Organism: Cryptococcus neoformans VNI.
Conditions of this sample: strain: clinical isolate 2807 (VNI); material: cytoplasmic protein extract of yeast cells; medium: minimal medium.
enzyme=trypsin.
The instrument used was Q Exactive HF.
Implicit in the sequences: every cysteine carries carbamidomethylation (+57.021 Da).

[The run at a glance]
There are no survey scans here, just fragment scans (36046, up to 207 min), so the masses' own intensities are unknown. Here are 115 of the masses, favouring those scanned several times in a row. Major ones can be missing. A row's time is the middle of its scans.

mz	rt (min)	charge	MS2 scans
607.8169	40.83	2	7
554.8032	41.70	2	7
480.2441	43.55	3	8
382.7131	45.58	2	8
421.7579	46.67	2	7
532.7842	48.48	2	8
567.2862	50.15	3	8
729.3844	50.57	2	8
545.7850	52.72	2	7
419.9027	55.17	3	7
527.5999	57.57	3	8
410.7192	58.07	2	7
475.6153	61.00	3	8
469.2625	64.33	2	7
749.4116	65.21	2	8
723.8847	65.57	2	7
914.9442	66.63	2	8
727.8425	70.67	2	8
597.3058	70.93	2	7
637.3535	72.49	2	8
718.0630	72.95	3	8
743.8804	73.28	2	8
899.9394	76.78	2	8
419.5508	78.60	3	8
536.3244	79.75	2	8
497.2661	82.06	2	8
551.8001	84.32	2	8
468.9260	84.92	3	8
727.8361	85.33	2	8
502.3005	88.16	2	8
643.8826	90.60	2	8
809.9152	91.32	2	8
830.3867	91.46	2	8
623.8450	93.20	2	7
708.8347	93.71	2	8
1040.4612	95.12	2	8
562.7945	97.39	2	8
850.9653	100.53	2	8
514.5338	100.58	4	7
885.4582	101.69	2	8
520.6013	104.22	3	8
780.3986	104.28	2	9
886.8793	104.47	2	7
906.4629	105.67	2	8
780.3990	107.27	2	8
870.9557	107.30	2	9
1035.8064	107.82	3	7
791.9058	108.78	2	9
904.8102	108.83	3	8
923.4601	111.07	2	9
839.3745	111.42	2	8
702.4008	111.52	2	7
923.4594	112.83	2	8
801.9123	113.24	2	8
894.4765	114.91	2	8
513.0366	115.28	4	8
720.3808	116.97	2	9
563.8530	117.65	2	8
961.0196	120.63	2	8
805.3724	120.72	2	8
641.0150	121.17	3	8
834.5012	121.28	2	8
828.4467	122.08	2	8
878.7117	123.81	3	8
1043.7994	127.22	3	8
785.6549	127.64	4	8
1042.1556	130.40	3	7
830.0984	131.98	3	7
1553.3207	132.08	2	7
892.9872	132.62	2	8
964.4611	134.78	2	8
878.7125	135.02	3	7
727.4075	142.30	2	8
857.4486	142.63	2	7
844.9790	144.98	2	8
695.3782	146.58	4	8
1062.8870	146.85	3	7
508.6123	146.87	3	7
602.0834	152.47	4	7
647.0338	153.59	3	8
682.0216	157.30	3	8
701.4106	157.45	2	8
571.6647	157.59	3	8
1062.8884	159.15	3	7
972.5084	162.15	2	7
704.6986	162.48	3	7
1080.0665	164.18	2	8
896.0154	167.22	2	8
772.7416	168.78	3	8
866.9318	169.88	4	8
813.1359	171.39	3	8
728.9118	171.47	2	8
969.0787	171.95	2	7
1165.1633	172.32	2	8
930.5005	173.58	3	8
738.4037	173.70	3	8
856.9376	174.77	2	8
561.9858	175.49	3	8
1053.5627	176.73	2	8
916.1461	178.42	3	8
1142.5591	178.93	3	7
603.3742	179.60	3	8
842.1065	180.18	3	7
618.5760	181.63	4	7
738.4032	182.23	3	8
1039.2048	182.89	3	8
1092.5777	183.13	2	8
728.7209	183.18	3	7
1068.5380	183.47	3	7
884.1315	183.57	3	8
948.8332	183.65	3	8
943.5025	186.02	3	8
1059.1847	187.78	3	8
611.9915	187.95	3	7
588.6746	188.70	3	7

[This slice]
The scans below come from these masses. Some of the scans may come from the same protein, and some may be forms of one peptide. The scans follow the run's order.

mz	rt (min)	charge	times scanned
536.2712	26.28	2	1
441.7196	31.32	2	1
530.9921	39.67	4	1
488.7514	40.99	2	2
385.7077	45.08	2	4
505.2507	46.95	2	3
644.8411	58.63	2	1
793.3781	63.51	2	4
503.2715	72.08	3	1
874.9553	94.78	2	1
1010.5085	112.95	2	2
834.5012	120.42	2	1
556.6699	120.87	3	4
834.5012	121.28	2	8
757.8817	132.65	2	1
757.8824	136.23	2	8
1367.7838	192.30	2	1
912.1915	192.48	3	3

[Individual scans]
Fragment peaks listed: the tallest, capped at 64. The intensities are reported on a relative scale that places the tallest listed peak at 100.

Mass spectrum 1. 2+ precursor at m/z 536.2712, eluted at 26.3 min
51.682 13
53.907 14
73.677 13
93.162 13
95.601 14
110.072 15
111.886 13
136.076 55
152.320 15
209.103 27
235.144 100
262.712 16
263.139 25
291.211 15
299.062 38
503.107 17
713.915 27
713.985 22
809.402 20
Assigned peaks:
* 809.40 = y6
* 263.14 = b2
* 235.14 = a2
* 136.08 = imm Y
Sequence: YVEEEFKK
Match probability: 0.60
Protein: Glutamate carboxypeptidase (CNAG_00176, J9VDE9), if the peptide is right

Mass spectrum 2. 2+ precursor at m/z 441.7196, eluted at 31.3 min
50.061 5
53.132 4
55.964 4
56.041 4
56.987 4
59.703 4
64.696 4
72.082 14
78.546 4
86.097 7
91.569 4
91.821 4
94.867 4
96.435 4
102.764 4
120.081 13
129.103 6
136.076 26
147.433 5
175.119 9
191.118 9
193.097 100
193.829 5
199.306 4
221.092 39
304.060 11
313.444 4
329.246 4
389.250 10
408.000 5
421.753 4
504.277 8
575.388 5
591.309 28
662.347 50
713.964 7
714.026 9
Assigned peaks:
* 175.12 = y1
* 389.25 = y3
* 504.28 = y4
* 591.31 = y5
* 662.35 = y6
* 221.09 = b2
* 193.10 = a2
* 86.10 = imm L/I
* 136.08 = imm Y
Sequence: GYASDITR
Match probability: 0.99
Protein: Xaa-Pro dipeptidase (CNAG_02327, J9VQ25)

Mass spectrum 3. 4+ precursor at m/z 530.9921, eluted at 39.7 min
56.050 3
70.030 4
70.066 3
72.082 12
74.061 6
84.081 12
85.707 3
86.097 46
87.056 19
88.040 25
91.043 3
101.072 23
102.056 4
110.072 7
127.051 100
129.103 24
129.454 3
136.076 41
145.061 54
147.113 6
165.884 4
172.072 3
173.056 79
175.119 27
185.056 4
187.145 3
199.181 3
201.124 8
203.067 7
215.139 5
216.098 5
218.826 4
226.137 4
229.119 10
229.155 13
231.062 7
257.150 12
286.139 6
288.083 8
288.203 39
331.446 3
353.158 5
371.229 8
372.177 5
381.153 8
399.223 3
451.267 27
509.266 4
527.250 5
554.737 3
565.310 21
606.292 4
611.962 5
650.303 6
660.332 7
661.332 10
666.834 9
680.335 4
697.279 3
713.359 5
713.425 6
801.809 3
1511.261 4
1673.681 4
Assigned peaks:
* 175.12 = y1
* 288.20 = y2
* 451.27 = y3
* 226.14 = y3++
* 565.31 = y4
* 680.34 = y5
* 611.96 = y16+++
* 650.30 = y17+++
* 173.06 = b2
* 288.08 = b3
* 145.06 = a2
* 201.12 = internal ID-CO
* 203.07 = internal DD-CO
* 216.10 = internal TN
* 229.12 = internal ID
* 231.06 = internal DD
* 353.16 = internal GAHS
* 371.23 = internal EKI
* 381.15 = internal DGAH
* 74.06 = imm T
* 84.08 = imm K-NH3
* 86.10 = imm L/I
* 87.06 = imm N
* 88.04 = imm D
* 102.06 = imm E
* 110.07 = imm H
* 136.08 = imm Y
Sequence: GDDGAHSTNEKIDTDNYIR
Match probability: 0.90
Protein: Glutamate carboxypeptidase (CNAG_00176, J9VDE9)

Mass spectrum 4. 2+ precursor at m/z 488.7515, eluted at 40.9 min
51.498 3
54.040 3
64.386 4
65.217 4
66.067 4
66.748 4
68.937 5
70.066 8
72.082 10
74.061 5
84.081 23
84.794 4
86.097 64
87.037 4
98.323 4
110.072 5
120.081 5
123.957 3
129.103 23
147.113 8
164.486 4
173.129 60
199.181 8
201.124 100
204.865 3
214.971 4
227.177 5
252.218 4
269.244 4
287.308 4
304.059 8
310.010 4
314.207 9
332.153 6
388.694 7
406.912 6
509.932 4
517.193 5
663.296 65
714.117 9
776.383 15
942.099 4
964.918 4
Assigned peaks:
* 147.11 = y1
* 663.30 = y5
* 332.15 = y5++
* 776.38 = y6
* 388.69 = y6++
* 201.12 = b2
* 314.21 = b3
* 129.10 = y1-H2O
* 74.06 = a1
* 173.13 = a2
* 517.19 = internal PCCV
* 70.07 = imm P
* 72.08 = imm V
* 84.08 = imm K-NH3
* 86.10 = imm L/I
Sequence: TVIPCCVK
Match probability: 0.75
Protein: Glutamate carboxypeptidase (CNAG_00176, J9VDE9), if the peptide is right

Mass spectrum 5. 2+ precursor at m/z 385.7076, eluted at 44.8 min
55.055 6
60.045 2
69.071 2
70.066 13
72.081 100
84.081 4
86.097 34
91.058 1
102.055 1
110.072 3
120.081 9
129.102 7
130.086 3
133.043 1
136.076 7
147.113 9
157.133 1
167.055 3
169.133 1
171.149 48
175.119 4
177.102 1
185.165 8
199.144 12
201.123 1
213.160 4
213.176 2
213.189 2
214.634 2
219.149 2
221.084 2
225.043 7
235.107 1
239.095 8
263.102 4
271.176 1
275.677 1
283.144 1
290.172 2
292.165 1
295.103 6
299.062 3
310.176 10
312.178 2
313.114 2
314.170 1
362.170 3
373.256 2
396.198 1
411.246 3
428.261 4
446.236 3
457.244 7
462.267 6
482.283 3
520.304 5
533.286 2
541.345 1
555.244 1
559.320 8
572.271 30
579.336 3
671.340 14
Assigned peaks: no assignments
Sequence: unassigned

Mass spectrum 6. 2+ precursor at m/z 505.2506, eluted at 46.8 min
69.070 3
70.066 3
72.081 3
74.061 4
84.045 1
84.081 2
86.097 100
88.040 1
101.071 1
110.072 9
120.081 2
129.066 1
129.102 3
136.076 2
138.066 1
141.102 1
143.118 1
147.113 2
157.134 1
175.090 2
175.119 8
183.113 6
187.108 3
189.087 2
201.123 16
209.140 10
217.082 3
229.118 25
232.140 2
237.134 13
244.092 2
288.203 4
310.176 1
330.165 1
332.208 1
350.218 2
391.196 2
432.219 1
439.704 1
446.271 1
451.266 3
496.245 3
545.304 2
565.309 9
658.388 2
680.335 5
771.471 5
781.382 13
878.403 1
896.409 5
Compared with scan 3, this peptide measures about 1111.45 Da lighter. Shared peaks include scan 3's y1, y2, y3, y4 and y5.
Assigned peaks:
* 175.12 = y1
* 288.20 = y2
* 451.27 = y3
* 565.31 = y4
* 680.34 = y5
* 781.38 = y6
* 391.20 = y6++
* 896.41 = y7
* 229.12 = b2
* 330.17 = b3
* 878.40 = y7-H2O
* 439.70 = y7-H2O++
* 201.12 = a2
* 496.25 = precursor-H2O++
* 189.09 = internal DT-CO
* 217.08 = internal DT
* 74.06 = imm T
* 86.10 = imm L/I
* 88.04 = imm D
* 136.08 = imm Y
Sequence: IDTDNYIR
Match probability: 0.99
Protein: Glutamate carboxypeptidase (CNAG_00176, J9VDE9)
Apparently also in the isolation window: HVILLAEGR (2+, m/z 504.30): y2 232.14, b2 237.13, b3 350.22, y4 432.22, y5 545.30, y6 658.39, y7 771.47

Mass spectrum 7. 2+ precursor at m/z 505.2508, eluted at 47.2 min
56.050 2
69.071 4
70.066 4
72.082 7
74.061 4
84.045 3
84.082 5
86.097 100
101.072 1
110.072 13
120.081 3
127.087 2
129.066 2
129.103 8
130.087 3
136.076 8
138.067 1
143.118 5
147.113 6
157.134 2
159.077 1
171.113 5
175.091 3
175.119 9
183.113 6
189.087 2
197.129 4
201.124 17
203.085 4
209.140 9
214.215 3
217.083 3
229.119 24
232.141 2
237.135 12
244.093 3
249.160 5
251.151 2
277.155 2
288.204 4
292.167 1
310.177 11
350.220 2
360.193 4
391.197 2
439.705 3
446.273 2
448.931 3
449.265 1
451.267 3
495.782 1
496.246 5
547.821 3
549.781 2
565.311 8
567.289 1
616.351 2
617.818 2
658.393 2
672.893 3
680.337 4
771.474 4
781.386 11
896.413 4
Same precursor as scan 6 and at about the same time. Recurring here: that scan's y1, y2, y3, y4, y5, y6, y6++ and y7.
Assigned peaks:
* 175.12 = y1
* 288.20 = y2
* 451.27 = y3
* 565.31 = y4
* 680.34 = y5
* 781.39 = y6
* 391.20 = y6++
* 896.41 = y7
* 229.12 = b2
* 439.71 = y7-H2O++
* 201.12 = a2
* 496.25 = precursor-H2O++
* 189.09 = internal DT-CO
* 217.08 = internal DT
* 249.16 = internal YI-CO
* 277.16 = internal YI
* 74.06 = imm T
* 86.10 = imm L/I
* 136.08 = imm Y
Sequence: IDTDNYIR
Match probability: 0.99
Protein: Glutamate carboxypeptidase (CNAG_00176, J9VDE9)

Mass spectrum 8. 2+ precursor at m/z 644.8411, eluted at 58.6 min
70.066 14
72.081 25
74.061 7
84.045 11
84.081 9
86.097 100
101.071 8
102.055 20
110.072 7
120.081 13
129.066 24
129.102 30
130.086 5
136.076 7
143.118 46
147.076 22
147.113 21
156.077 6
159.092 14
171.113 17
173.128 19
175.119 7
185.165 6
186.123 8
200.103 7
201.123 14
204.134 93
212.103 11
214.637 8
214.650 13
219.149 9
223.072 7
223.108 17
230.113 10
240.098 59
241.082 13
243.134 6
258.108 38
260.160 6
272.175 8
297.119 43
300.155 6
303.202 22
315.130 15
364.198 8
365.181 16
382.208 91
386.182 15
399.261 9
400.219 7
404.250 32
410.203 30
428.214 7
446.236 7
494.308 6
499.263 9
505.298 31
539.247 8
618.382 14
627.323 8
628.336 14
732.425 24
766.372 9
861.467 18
Assigned peaks:
* 147.11 = y1
* 204.13 = y2
* 303.20 = y3
* 404.25 = y4
* 505.30 = y5
* 618.38 = y6
* 732.43 = y7
* 861.47 = y8
* 258.11 = b2
* 315.13 = b3
* 428.21 = b4
* 129.10 = y1-H2O
* 130.09 = y1-NH3
* 186.12 = y2-H2O
* 240.10 = b2-H2O
* 241.08 = b2-NH3
* 297.12 = b3-H2O
* 410.20 = b4-H2O
* 539.25 = b5-H2O
* 766.37 = b7-H2O
* 102.06 = a1
* 230.11 = a2
* 400.22 = a4
* 143.12 = internal GI-CO
* 171.11 = internal GI
* 173.13 = internal TV-CO
* 201.12 = internal TV
* 243.13 = internal IE
* 300.16 = internal GIE
* 72.08 = imm V
* 74.06 = imm T
* 84.05 = imm E-H2O
* 84.08 = imm K-NH3
* 86.10 = imm L/I
* 101.07 = imm Q
Sequence: EQGIENLTTVGK
Match probability: 0.99
Protein: Xaa-Pro dipeptidase (CNAG_02327, J9VQ25)

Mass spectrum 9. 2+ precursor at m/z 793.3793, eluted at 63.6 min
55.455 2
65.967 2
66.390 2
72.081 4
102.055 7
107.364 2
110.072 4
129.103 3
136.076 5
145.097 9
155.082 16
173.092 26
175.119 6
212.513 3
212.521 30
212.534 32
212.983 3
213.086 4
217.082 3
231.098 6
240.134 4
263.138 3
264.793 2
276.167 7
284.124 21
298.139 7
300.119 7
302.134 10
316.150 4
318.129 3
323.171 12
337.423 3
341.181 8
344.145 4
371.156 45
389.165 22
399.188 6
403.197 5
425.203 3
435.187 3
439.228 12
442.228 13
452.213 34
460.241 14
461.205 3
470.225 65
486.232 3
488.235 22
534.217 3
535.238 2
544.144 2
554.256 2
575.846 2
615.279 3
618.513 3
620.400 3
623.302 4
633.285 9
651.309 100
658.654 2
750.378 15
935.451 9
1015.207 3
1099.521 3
Assigned peaks:
* 175.12 = y1
* 276.17 = y2
* 439.23 = y3
* 554.26 = y4
* 750.38 = y6
* 173.09 = b2
* 302.13 = b3
* 389.17 = b4
* 488.24 = b5
* 935.45 = b9
* 155.08 = b2-H2O
* 284.12 = b3-H2O
* 371.16 = b4-H2O
* 470.23 = b5-H2O
* 633.29 = b6-H2O
* 145.10 = a2
* 460.24 = a5
* 213.09 = internal PD
* 217.08 = internal ES
* 231.10 = internal TE
* 263.14 = internal VY
* 298.14 = internal ESV-H2O
* 300.12 = internal TES-H2O
* 316.15 = internal ESV
* 318.13 = internal TES
* 72.08 = imm V
* 102.06 = imm E
* 136.08 = imm Y
Sequence: ATESVYGQVPDYTR
Match probability: 0.99
Protein: Glutamate carboxypeptidase (CNAG_00176, J9VDE9)

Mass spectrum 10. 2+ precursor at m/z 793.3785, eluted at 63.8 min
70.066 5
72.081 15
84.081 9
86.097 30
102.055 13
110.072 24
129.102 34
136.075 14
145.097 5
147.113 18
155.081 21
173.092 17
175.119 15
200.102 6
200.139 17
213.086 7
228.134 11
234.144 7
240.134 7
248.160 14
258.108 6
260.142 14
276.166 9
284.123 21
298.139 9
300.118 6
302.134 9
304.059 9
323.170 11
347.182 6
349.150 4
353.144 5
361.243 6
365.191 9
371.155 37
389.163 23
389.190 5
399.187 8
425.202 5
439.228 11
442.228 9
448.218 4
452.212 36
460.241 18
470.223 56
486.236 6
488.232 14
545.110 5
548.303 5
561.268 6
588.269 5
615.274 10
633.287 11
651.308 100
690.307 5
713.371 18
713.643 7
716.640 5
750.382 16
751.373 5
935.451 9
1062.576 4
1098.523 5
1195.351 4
The same precursor as scan 9 and at about the same time. The peaks in common include that scan's b3, b4, b5, b9, y1, y2, y3 and y6.
Assigned peaks:
* 175.12 = y1
* 276.17 = y2
* 439.23 = y3
* 750.38 = y6
* 1098.52 = y9
* 173.09 = b2
* 302.13 = b3
* 389.16 = b4
* 488.23 = b5
* 651.31 = b6
* 935.45 = b9
* 155.08 = b2-H2O
* 284.12 = b3-H2O
* 371.16 = b4-H2O
* 470.22 = b5-H2O
* 633.29 = b6-H2O
* 690.31 = b7-H2O
* 145.10 = a2
* 460.24 = a5
* 200.14 = internal QV-CO
* 213.09 = internal PD
* 228.13 = internal QV
* 349.15 = internal YGQ
* 448.22 = internal VYGQ
* 70.07 = imm P
* 72.08 = imm V
* 102.06 = imm E
* 136.08 = imm Y
Sequence: ATESVYGQVPDYTR
Match probability: 0.99
Protein: Glutamate carboxypeptidase (CNAG_00176, J9VDE9)

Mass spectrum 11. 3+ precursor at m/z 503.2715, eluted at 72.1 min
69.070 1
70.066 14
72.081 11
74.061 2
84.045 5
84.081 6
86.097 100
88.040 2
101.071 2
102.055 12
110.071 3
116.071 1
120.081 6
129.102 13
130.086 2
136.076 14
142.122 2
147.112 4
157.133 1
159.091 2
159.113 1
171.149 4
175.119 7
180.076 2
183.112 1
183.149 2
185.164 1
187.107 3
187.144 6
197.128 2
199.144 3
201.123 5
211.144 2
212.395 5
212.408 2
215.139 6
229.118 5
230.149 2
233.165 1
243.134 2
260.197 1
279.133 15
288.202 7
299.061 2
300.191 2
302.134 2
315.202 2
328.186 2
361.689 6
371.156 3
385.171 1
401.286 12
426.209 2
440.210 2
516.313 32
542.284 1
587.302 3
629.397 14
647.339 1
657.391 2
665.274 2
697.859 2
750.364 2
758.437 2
Assigned peaks:
* 175.12 = y1
* 288.20 = y2
* 401.29 = y3
* 516.31 = y4
* 629.40 = y5
* 315.20 = y5++
* 758.44 = y6
* 647.34 = y10++
* 697.86 = y11++
* 215.14 = b2
* 587.30 = b5
* 750.36 = b6
* 440.21 = b7++
* 197.13 = b2-H2O
* 187.14 = a2
* 201.12 = internal ID-CO
* 229.12 = internal ID
* 230.15 = internal TK
* 243.13 = internal EI
* 74.06 = imm T
* 84.05 = imm E-H2O
* 84.08 = imm K-NH3
* 86.10 = imm L/I
* 88.04 = imm D
* 102.06 = imm E
* 136.08 = imm Y
Sequence: LTKDEYEIDLIR
Match probability: 0.99
Protein: Xaa-Pro dipeptidase (CNAG_02327, J9VQ25)

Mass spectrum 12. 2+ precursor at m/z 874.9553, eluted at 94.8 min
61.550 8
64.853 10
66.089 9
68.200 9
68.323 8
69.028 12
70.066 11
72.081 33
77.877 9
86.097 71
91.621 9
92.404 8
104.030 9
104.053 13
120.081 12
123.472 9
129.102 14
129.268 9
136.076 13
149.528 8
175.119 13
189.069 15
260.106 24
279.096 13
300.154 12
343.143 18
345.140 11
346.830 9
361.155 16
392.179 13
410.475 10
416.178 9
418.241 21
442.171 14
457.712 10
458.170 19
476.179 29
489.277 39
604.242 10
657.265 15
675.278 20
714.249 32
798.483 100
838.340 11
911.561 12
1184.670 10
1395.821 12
Assigned peaks:
* 175.12 = y1
* 418.24 = y4
* 489.28 = y5
* 798.48 = y8
* 911.56 = y9
* 189.07 = b2
* 260.11 = b3
* 361.16 = b4
* 476.18 = b5
* 604.24 = b6
* 675.28 = b7
* 838.34 = b8
* 343.14 = b4-H2O
* 458.17 = b5-H2O
* 657.27 = b7-H2O
* 345.14 = internal TDQ
* 416.18 = internal ATDQ
* 70.07 = imm P
* 72.08 = imm V
* 86.10 = imm L/I
* 104.05 = imm M
* 136.08 = imm Y
Sequence: MGATDQAYLPIVASGVR
Match probability: 0.99
Protein: Xaa-Pro dipeptidase (CNAG_02327, J9VQ25)

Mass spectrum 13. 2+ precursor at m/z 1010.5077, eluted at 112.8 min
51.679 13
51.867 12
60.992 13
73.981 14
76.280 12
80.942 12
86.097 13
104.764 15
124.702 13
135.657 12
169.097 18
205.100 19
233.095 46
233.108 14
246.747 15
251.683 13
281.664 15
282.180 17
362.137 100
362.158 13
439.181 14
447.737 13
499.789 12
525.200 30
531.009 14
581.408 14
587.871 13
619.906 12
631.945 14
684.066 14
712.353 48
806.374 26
Assigned peaks:
* 233.10 = b2
* 362.14 = b3
* 525.20 = b4
* 806.37 = b7
* 205.10 = a2
* 282.18 = internal PAL
* 86.10 = imm L/I
Sequence: TMEYPALPEVIDQTSGLR
Match probability: 0.60
Protein: Xaa-Pro dipeptidase (CNAG_02327, J9VQ25), if the peptide is right

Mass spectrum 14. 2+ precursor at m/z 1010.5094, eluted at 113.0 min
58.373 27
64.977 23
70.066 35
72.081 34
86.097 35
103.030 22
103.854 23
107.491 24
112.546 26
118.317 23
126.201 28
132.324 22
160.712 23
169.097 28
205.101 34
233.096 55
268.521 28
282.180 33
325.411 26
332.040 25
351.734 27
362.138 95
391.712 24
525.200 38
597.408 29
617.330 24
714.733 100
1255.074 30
Assigned peaks:
* 233.10 = b2
* 362.14 = b3
* 525.20 = b4
* 205.10 = a2
* 282.18 = internal PAL
* 70.07 = imm P
* 72.08 = imm V
* 86.10 = imm L/I
Sequence: TMEYPALPEVIDQTSGLR
Match probability: 0.60
Protein: Xaa-Pro dipeptidase (CNAG_02327, J9VQ25), if the peptide is right

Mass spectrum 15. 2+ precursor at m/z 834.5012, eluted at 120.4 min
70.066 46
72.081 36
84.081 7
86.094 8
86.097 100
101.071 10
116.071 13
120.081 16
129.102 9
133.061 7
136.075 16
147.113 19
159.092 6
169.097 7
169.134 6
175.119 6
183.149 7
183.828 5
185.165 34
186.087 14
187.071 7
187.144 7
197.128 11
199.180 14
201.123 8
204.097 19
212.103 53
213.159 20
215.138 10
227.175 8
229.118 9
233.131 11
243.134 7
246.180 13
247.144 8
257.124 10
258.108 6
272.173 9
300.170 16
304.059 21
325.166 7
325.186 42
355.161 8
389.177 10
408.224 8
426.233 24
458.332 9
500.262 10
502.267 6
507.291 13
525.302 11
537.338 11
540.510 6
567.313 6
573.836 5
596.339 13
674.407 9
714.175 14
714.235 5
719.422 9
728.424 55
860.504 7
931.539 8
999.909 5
Assigned peaks:
* 147.11 = y1
* 246.18 = y2
* 458.33 = y4
* 674.41 = y6
* 860.50 = y8
* 931.54 = y9
* 728.42 = y14++
* 213.16 = b2
* 537.34 = b5
* 129.10 = y1-H2O
* 507.29 = y10-NH3++
* 719.42 = y14-H2O++
* 185.17 = a2
* 169.13 = internal VP-CO
* 187.14 = internal LT-CO
* 197.13 = internal VP
* 201.12 = internal TV
* 212.10 = internal PN
* 215.14 = internal LT
* 229.12 = internal DL
* 325.19 = internal PNL
* 426.23 = internal PNLT
* 525.30 = internal PNLTV
* 596.34 = internal PNLTVA
* 70.07 = imm P
* 72.08 = imm V
* 84.08 = imm K-NH3
* 86.10 = imm L/I
Sequence: LVPNLTVASVTDLVVK
Match probability: 0.99
Protein: Glutamate carboxypeptidase (CNAG_00176, J9VDE9)

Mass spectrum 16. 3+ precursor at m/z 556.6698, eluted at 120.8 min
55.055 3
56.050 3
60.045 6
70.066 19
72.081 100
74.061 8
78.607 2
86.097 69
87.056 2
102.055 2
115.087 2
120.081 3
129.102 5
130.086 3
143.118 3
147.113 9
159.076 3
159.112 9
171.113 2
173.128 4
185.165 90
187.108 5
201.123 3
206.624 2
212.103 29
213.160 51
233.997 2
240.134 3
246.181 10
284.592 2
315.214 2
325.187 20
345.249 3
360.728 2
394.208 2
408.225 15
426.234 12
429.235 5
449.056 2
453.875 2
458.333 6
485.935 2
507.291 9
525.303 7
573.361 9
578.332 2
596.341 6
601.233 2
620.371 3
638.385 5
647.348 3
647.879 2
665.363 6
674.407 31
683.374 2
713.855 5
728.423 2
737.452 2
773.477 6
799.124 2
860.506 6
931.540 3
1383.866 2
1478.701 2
The same neutral mass as scan 15, at another charge and at about the same time. Shared peaks include scan 15's b2, y1, y2, y4, y6, y8, y9 and y14++.
Assigned peaks:
* 147.11 = y1
* 74.06 = y1++
* 246.18 = y2
* 345.25 = y3
* 173.13 = y3++
* 458.33 = y4
* 573.36 = y5
* 674.41 = y6
* 773.48 = y7
* 860.51 = y8
* 931.54 = y9
* 728.42 = y14++
* 213.16 = b2
* 638.39 = b6
* 737.45 = b7
* 129.10 = y1-H2O
* 130.09 = y1-NH3
* 620.37 = b6-H2O
* 185.17 = a2
* 143.12 = internal VA-CO
* 159.08 = internal AS
* 159.11 = internal SV-CO
* 171.11 = internal VA
* 187.11 = internal SV
* 201.12 = internal TV
* 212.10 = internal PN
* 325.19 = internal PNL
* 426.23 = internal PNLT
* 429.24 = internal VTDL
* 525.30 = internal PNLTV
* 596.34 = internal PNLTVA
* 60.05 = imm S
* 70.07 = imm P
* 72.08 = imm V
* 86.10 = imm L/I
* 87.06 = imm N
Sequence: LVPNLTVASVTDLVVK
Match probability: 0.85
Not ruled out: LVPNTLVASVTDLVVK 0.10
These differ by one swap of neighbours.
Protein: Glutamate carboxypeptidase (CNAG_00176, J9VDE9)

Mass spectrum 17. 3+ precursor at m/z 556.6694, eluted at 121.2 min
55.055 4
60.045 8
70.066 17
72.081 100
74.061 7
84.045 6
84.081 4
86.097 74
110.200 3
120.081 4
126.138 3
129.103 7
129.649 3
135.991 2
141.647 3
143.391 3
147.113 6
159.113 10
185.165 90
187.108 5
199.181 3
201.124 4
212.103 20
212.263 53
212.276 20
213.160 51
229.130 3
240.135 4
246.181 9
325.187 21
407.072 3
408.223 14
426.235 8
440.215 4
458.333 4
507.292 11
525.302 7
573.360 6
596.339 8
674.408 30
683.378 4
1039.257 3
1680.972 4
Same precursor as scan 16 and at about the same time. Recurring here: that scan's b2, y1, y1++, y2, y4, y5 and y6.
Assigned peaks:
* 147.11 = y1
* 74.06 = y1++
* 246.18 = y2
* 458.33 = y4
* 573.36 = y5
* 674.41 = y6
* 213.16 = b2
* 129.10 = y1-H2O
* 185.17 = a2
* 159.11 = internal SV-CO
* 187.11 = internal SV
* 201.12 = internal TV
* 212.10 = internal PN
* 325.19 = internal PNL
* 426.24 = internal PNLT
* 525.30 = internal PNLTV
* 596.34 = internal PNLTVA
* 60.05 = imm S
* 70.07 = imm P
* 72.08 = imm V
* 84.08 = imm K-NH3
* 86.10 = imm L/I
Sequence: LVPNLTVASVTDLVVK
Match probability: 0.85
Protein: Glutamate carboxypeptidase (CNAG_00176, J9VDE9)

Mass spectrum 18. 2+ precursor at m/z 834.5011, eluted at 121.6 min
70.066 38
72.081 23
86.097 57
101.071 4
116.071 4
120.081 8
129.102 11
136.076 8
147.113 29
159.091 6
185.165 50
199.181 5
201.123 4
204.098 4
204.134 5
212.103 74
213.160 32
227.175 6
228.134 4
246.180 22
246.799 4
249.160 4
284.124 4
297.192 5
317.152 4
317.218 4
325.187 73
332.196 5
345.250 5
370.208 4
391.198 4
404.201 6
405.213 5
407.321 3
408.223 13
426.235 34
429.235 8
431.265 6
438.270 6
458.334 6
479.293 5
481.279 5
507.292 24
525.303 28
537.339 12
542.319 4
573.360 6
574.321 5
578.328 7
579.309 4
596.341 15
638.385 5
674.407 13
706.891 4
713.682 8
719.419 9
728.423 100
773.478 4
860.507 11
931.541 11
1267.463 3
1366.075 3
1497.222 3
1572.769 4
Same neutral mass as scan 16, in a different charge state. Shared peaks include scan 16's y3, y4, y5, y6, y7, y8, y9 and y14++.
Assigned peaks:
* 147.11 = y1
* 246.18 = y2
* 345.25 = y3
* 458.33 = y4
* 573.36 = y5
* 674.41 = y6
* 773.48 = y7
* 860.51 = y8
* 931.54 = y9
* 728.42 = y14++
* 213.16 = b2
* 537.34 = b5
* 638.39 = b6
* 129.10 = y1-H2O
* 507.29 = y10-NH3++
* 719.42 = y14-H2O++
* 185.17 = a2
* 201.12 = internal TV
* 212.10 = internal PN
* 228.13 = internal NL
* 325.19 = internal PNL
* 426.24 = internal PNLT
* 429.24 = internal VTDL
* 525.30 = internal PNLTV
* 596.34 = internal PNLTVA
* 70.07 = imm P
* 72.08 = imm V
* 86.10 = imm L/I
Sequence: LVPNLTVASVTDLVVK
Match probability: 0.99
Protein: Glutamate carboxypeptidase (CNAG_00176, J9VDE9)

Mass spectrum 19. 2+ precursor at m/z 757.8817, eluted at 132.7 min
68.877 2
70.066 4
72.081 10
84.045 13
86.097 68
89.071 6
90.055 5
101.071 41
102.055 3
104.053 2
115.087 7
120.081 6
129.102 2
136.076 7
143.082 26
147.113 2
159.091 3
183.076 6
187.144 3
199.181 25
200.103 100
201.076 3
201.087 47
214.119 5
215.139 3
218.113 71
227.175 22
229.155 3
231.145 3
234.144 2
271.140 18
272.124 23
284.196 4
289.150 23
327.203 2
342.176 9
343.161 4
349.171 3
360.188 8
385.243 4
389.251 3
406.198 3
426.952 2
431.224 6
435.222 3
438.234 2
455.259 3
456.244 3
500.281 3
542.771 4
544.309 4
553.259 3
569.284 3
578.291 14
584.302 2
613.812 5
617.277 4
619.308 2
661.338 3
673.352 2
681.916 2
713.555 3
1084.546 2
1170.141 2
Assigned peaks:
* 90.06 = y1
* 218.11 = y2
* 289.15 = y3
* 360.19 = y4
* 431.22 = y5
* 544.31 = y6
* 673.35 = y7
* 227.18 = b2
* 284.20 = b3
* 385.24 = b4
* 1084.55 = b9
* 200.10 = y2-H2O
* 201.09 = y2-NH3
* 271.14 = y3-H2O
* 272.12 = y3-NH3
* 342.18 = y4-H2O
* 343.16 = y4-NH3
* 661.34 = b6-H2O
* 199.18 = a2
* 115.09 = internal AA-CO
* 143.08 = internal AA
* 214.12 = internal AAA
* 327.20 = internal LAAA
* 406.20 = internal YEL
* 435.22 = internal LGTY
* 84.05 = imm E-H2O
* 86.10 = imm L/I
* 101.07 = imm Q
* 102.06 = imm E
* 104.05 = imm M
* 136.08 = imm Y
Sequence: LLGTYMYELAAAQA
Match probability: 0.99
Protein: Glutamate carboxypeptidase (CNAG_00176, J9VDE9)

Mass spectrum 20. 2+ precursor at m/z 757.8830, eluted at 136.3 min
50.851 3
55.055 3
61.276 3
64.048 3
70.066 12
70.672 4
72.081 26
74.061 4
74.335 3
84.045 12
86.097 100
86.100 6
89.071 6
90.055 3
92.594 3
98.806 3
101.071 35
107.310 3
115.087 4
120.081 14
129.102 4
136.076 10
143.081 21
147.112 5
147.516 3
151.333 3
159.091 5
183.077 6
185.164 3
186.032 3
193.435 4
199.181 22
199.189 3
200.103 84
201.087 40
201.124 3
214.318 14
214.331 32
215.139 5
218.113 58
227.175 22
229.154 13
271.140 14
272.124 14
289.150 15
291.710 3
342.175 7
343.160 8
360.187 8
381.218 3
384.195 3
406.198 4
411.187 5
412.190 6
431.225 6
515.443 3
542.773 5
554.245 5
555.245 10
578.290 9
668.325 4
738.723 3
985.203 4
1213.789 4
The same precursor as scan 19, but 4 min later. Shared peaks include scan 19's b2, y1, y2, y3, y4 and y5.
Assigned peaks:
* 90.06 = y1
* 218.11 = y2
* 289.15 = y3
* 360.19 = y4
* 431.23 = y5
* 227.18 = b2
* 200.10 = y2-H2O
* 201.09 = y2-NH3
* 271.14 = y3-H2O
* 272.12 = y3-NH3
* 342.18 = y4-H2O
* 343.16 = y4-NH3
* 199.18 = a2
* 115.09 = internal AA-CO
* 143.08 = internal AA
* 406.20 = internal YEL
* 74.06 = imm T
* 84.05 = imm E-H2O
* 86.10 = imm L/I
* 101.07 = imm Q
* 136.08 = imm Y
Sequence: LLGTYMYELAAAQA
Match probability: 0.90
Protein: Glutamate carboxypeptidase (CNAG_00176, J9VDE9)

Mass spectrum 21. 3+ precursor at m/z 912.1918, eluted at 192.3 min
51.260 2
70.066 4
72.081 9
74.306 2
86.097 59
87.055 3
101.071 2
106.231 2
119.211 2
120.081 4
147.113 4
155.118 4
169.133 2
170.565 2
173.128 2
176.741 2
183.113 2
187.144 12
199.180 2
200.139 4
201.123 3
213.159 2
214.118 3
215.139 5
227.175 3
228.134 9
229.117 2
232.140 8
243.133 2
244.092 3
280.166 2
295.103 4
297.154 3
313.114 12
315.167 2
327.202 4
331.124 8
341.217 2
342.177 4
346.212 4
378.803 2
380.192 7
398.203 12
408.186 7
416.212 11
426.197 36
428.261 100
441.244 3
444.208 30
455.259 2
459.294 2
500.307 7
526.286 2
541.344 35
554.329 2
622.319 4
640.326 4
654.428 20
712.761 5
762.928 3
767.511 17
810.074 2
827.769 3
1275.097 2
Assigned peaks:
* 232.14 = y2
* 428.26 = y4
* 541.34 = y5
* 654.43 = y6
* 767.51 = y7
* 244.09 = b3
* 331.12 = b4
* 444.21 = b5
* 640.33 = b7
* 313.11 = b4-H2O
* 426.20 = b5-H2O
* 622.32 = b7-H2O
* 416.21 = a5
* 173.13 = internal SI-CO
* 183.11 = internal SI-H2O
* 187.14 = internal TL-CO
* 199.18 = internal IL-CO
* 200.14 = internal NI-CO
* 201.12 = internal SI
* 213.16 = internal VL
* 214.12 = internal NV
* 215.14 = internal TL
* 227.18 = internal IL
* 228.13 = internal NI
* 229.12 = internal LD
* 315.17 = internal GGSI
* 327.20 = internal LNV
* 341.22 = internal NIL
* 342.18 = internal NLN
* 441.24 = internal NLNV
* 455.26 = internal NILN
* 526.29 = internal PVTLD
* 70.07 = imm P
* 72.08 = imm V
* 86.10 = imm L/I
* 87.06 = imm N
* 120.08 = imm F
Sequence: EGGSIPVTLDFANILNLNVLLLPVGR
Match probability: 0.90
Protein: Glutamate carboxypeptidase (CNAG_00176, J9VDE9)

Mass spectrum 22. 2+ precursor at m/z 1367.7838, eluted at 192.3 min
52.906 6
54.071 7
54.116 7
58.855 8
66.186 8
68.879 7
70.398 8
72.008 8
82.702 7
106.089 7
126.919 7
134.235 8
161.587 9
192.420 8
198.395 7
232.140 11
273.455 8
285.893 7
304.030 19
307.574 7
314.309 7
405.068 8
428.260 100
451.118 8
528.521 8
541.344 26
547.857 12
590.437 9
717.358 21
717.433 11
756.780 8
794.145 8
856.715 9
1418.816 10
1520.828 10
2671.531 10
Same neutral mass as scan 21, at another charge and at about the same time. Recurring here: that scan's y2, y4 and y5.
Assigned peaks:
* 232.14 = y2
* 428.26 = y4
* 541.34 = y5
Sequence: EGGSIPVTLDFANILNLNVLLLPVGR
Match probability: 0.60
Protein: Glutamate carboxypeptidase (CNAG_00176, J9VDE9), if the peptide is right

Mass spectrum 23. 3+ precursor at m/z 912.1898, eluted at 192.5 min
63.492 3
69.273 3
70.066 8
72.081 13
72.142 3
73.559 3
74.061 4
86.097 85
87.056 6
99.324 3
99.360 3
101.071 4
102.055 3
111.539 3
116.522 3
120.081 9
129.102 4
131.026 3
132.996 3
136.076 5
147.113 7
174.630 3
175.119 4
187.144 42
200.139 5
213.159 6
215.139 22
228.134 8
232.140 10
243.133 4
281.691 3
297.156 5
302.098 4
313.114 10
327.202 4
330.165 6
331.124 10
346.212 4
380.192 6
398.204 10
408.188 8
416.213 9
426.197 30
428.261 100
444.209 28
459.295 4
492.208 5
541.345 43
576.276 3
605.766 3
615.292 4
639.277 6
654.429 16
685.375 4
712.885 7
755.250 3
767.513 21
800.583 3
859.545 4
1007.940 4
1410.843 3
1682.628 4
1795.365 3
The same precursor as scan 21 and at about the same time. The peaks in common include scan 21's b4, b5, y2, y4, y5, y6 and y7.
Assigned peaks:
* 175.12 = y1
* 232.14 = y2
* 428.26 = y4
* 541.35 = y5
* 654.43 = y6
* 767.51 = y7
* 331.12 = b4
* 444.21 = b5
* 313.11 = b4-H2O
* 426.20 = b5-H2O
* 102.06 = a1
* 416.21 = a5
* 187.14 = internal TL-CO
* 200.14 = internal NI-CO
* 213.16 = internal VL
* 215.14 = internal TL
* 228.13 = internal NI
* 327.20 = internal LNV
* 330.17 = internal TLD
* 70.07 = imm P
* 72.08 = imm V
* 74.06 = imm T
* 86.10 = imm L/I
* 87.06 = imm N
* 120.08 = imm F
Sequence: EGGSIPVTLDFANILNLNVLLLPVGR
Match probability: 0.90
Protein: Glutamate carboxypeptidase (CNAG_00176, J9VDE9)

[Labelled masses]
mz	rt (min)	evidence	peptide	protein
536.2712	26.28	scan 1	YVEEEFKK (uncertain)	Glutamate carboxypeptidase (J9VDE9), if the peptide is right
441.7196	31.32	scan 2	GYASDITR	Xaa-Pro dipeptidase (J9VQ25)
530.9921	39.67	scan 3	GDDGAHSTNEKIDTDNYIR	Glutamate carboxypeptidase (J9VDE9)
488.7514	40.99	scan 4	TVIPCCVK (uncertain)	Glutamate carboxypeptidase (J9VDE9), if the peptide is right
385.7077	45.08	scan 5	not assigned	-
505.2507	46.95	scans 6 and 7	IDTDNYIR	Glutamate carboxypeptidase (J9VDE9)
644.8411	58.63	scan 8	EQGIENLTTVGK	Xaa-Pro dipeptidase (J9VQ25)
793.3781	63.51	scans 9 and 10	ATESVYGQVPDYTR	Glutamate carboxypeptidase (J9VDE9)
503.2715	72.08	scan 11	LTKDEYEIDLIR	Xaa-Pro dipeptidase (J9VQ25)
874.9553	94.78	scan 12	MGATDQAYLPIVASGVR	Xaa-Pro dipeptidase (J9VQ25)
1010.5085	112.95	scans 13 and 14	TMEYPALPEVIDQTSGLR (uncertain)	Xaa-Pro dipeptidase (J9VQ25), if the peptide is right
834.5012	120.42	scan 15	LVPNLTVASVTDLVVK	Glutamate carboxypeptidase (J9VDE9)
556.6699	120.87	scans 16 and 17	LVPNLTVASVTDLVVK	Glutamate carboxypeptidase (J9VDE9)
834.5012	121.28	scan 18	LVPNLTVASVTDLVVK	Glutamate carboxypeptidase (J9VDE9)
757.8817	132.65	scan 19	LLGTYMYELAAAQA	Glutamate carboxypeptidase (J9VDE9)
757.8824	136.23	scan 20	LLGTYMYELAAAQA	Glutamate carboxypeptidase (J9VDE9)
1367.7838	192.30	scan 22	EGGSIPVTLDFANILNLNVLLLPVGR (uncertain)	Glutamate carboxypeptidase (J9VDE9), if the peptide is right
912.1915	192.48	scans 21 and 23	EGGSIPVTLDFANILNLNVLLLPVGR	Glutamate carboxypeptidase (J9VDE9)

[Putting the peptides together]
- Scans 2, 8, 11 and 12: 4 peptides of Xaa-Pro dipeptidase (CNAG_02327, J9VQ25). These scans cover residues 183-194, 256-272, 338-345 and 522-533 of its 546 residues. Scans 13 and 14 may belong here too.
- Scans 3, 6, 7, 9, 10, 15, 16, 17, 18, 19, 20, 21 and 23: 6 peptides of Glutamate carboxypeptidase (CNAG_00176, J9VDE9). These scans cover residues 345-360, 401-459 and 463-476 of its 476 residues. Scans 1, 4 and 22 may belong here too.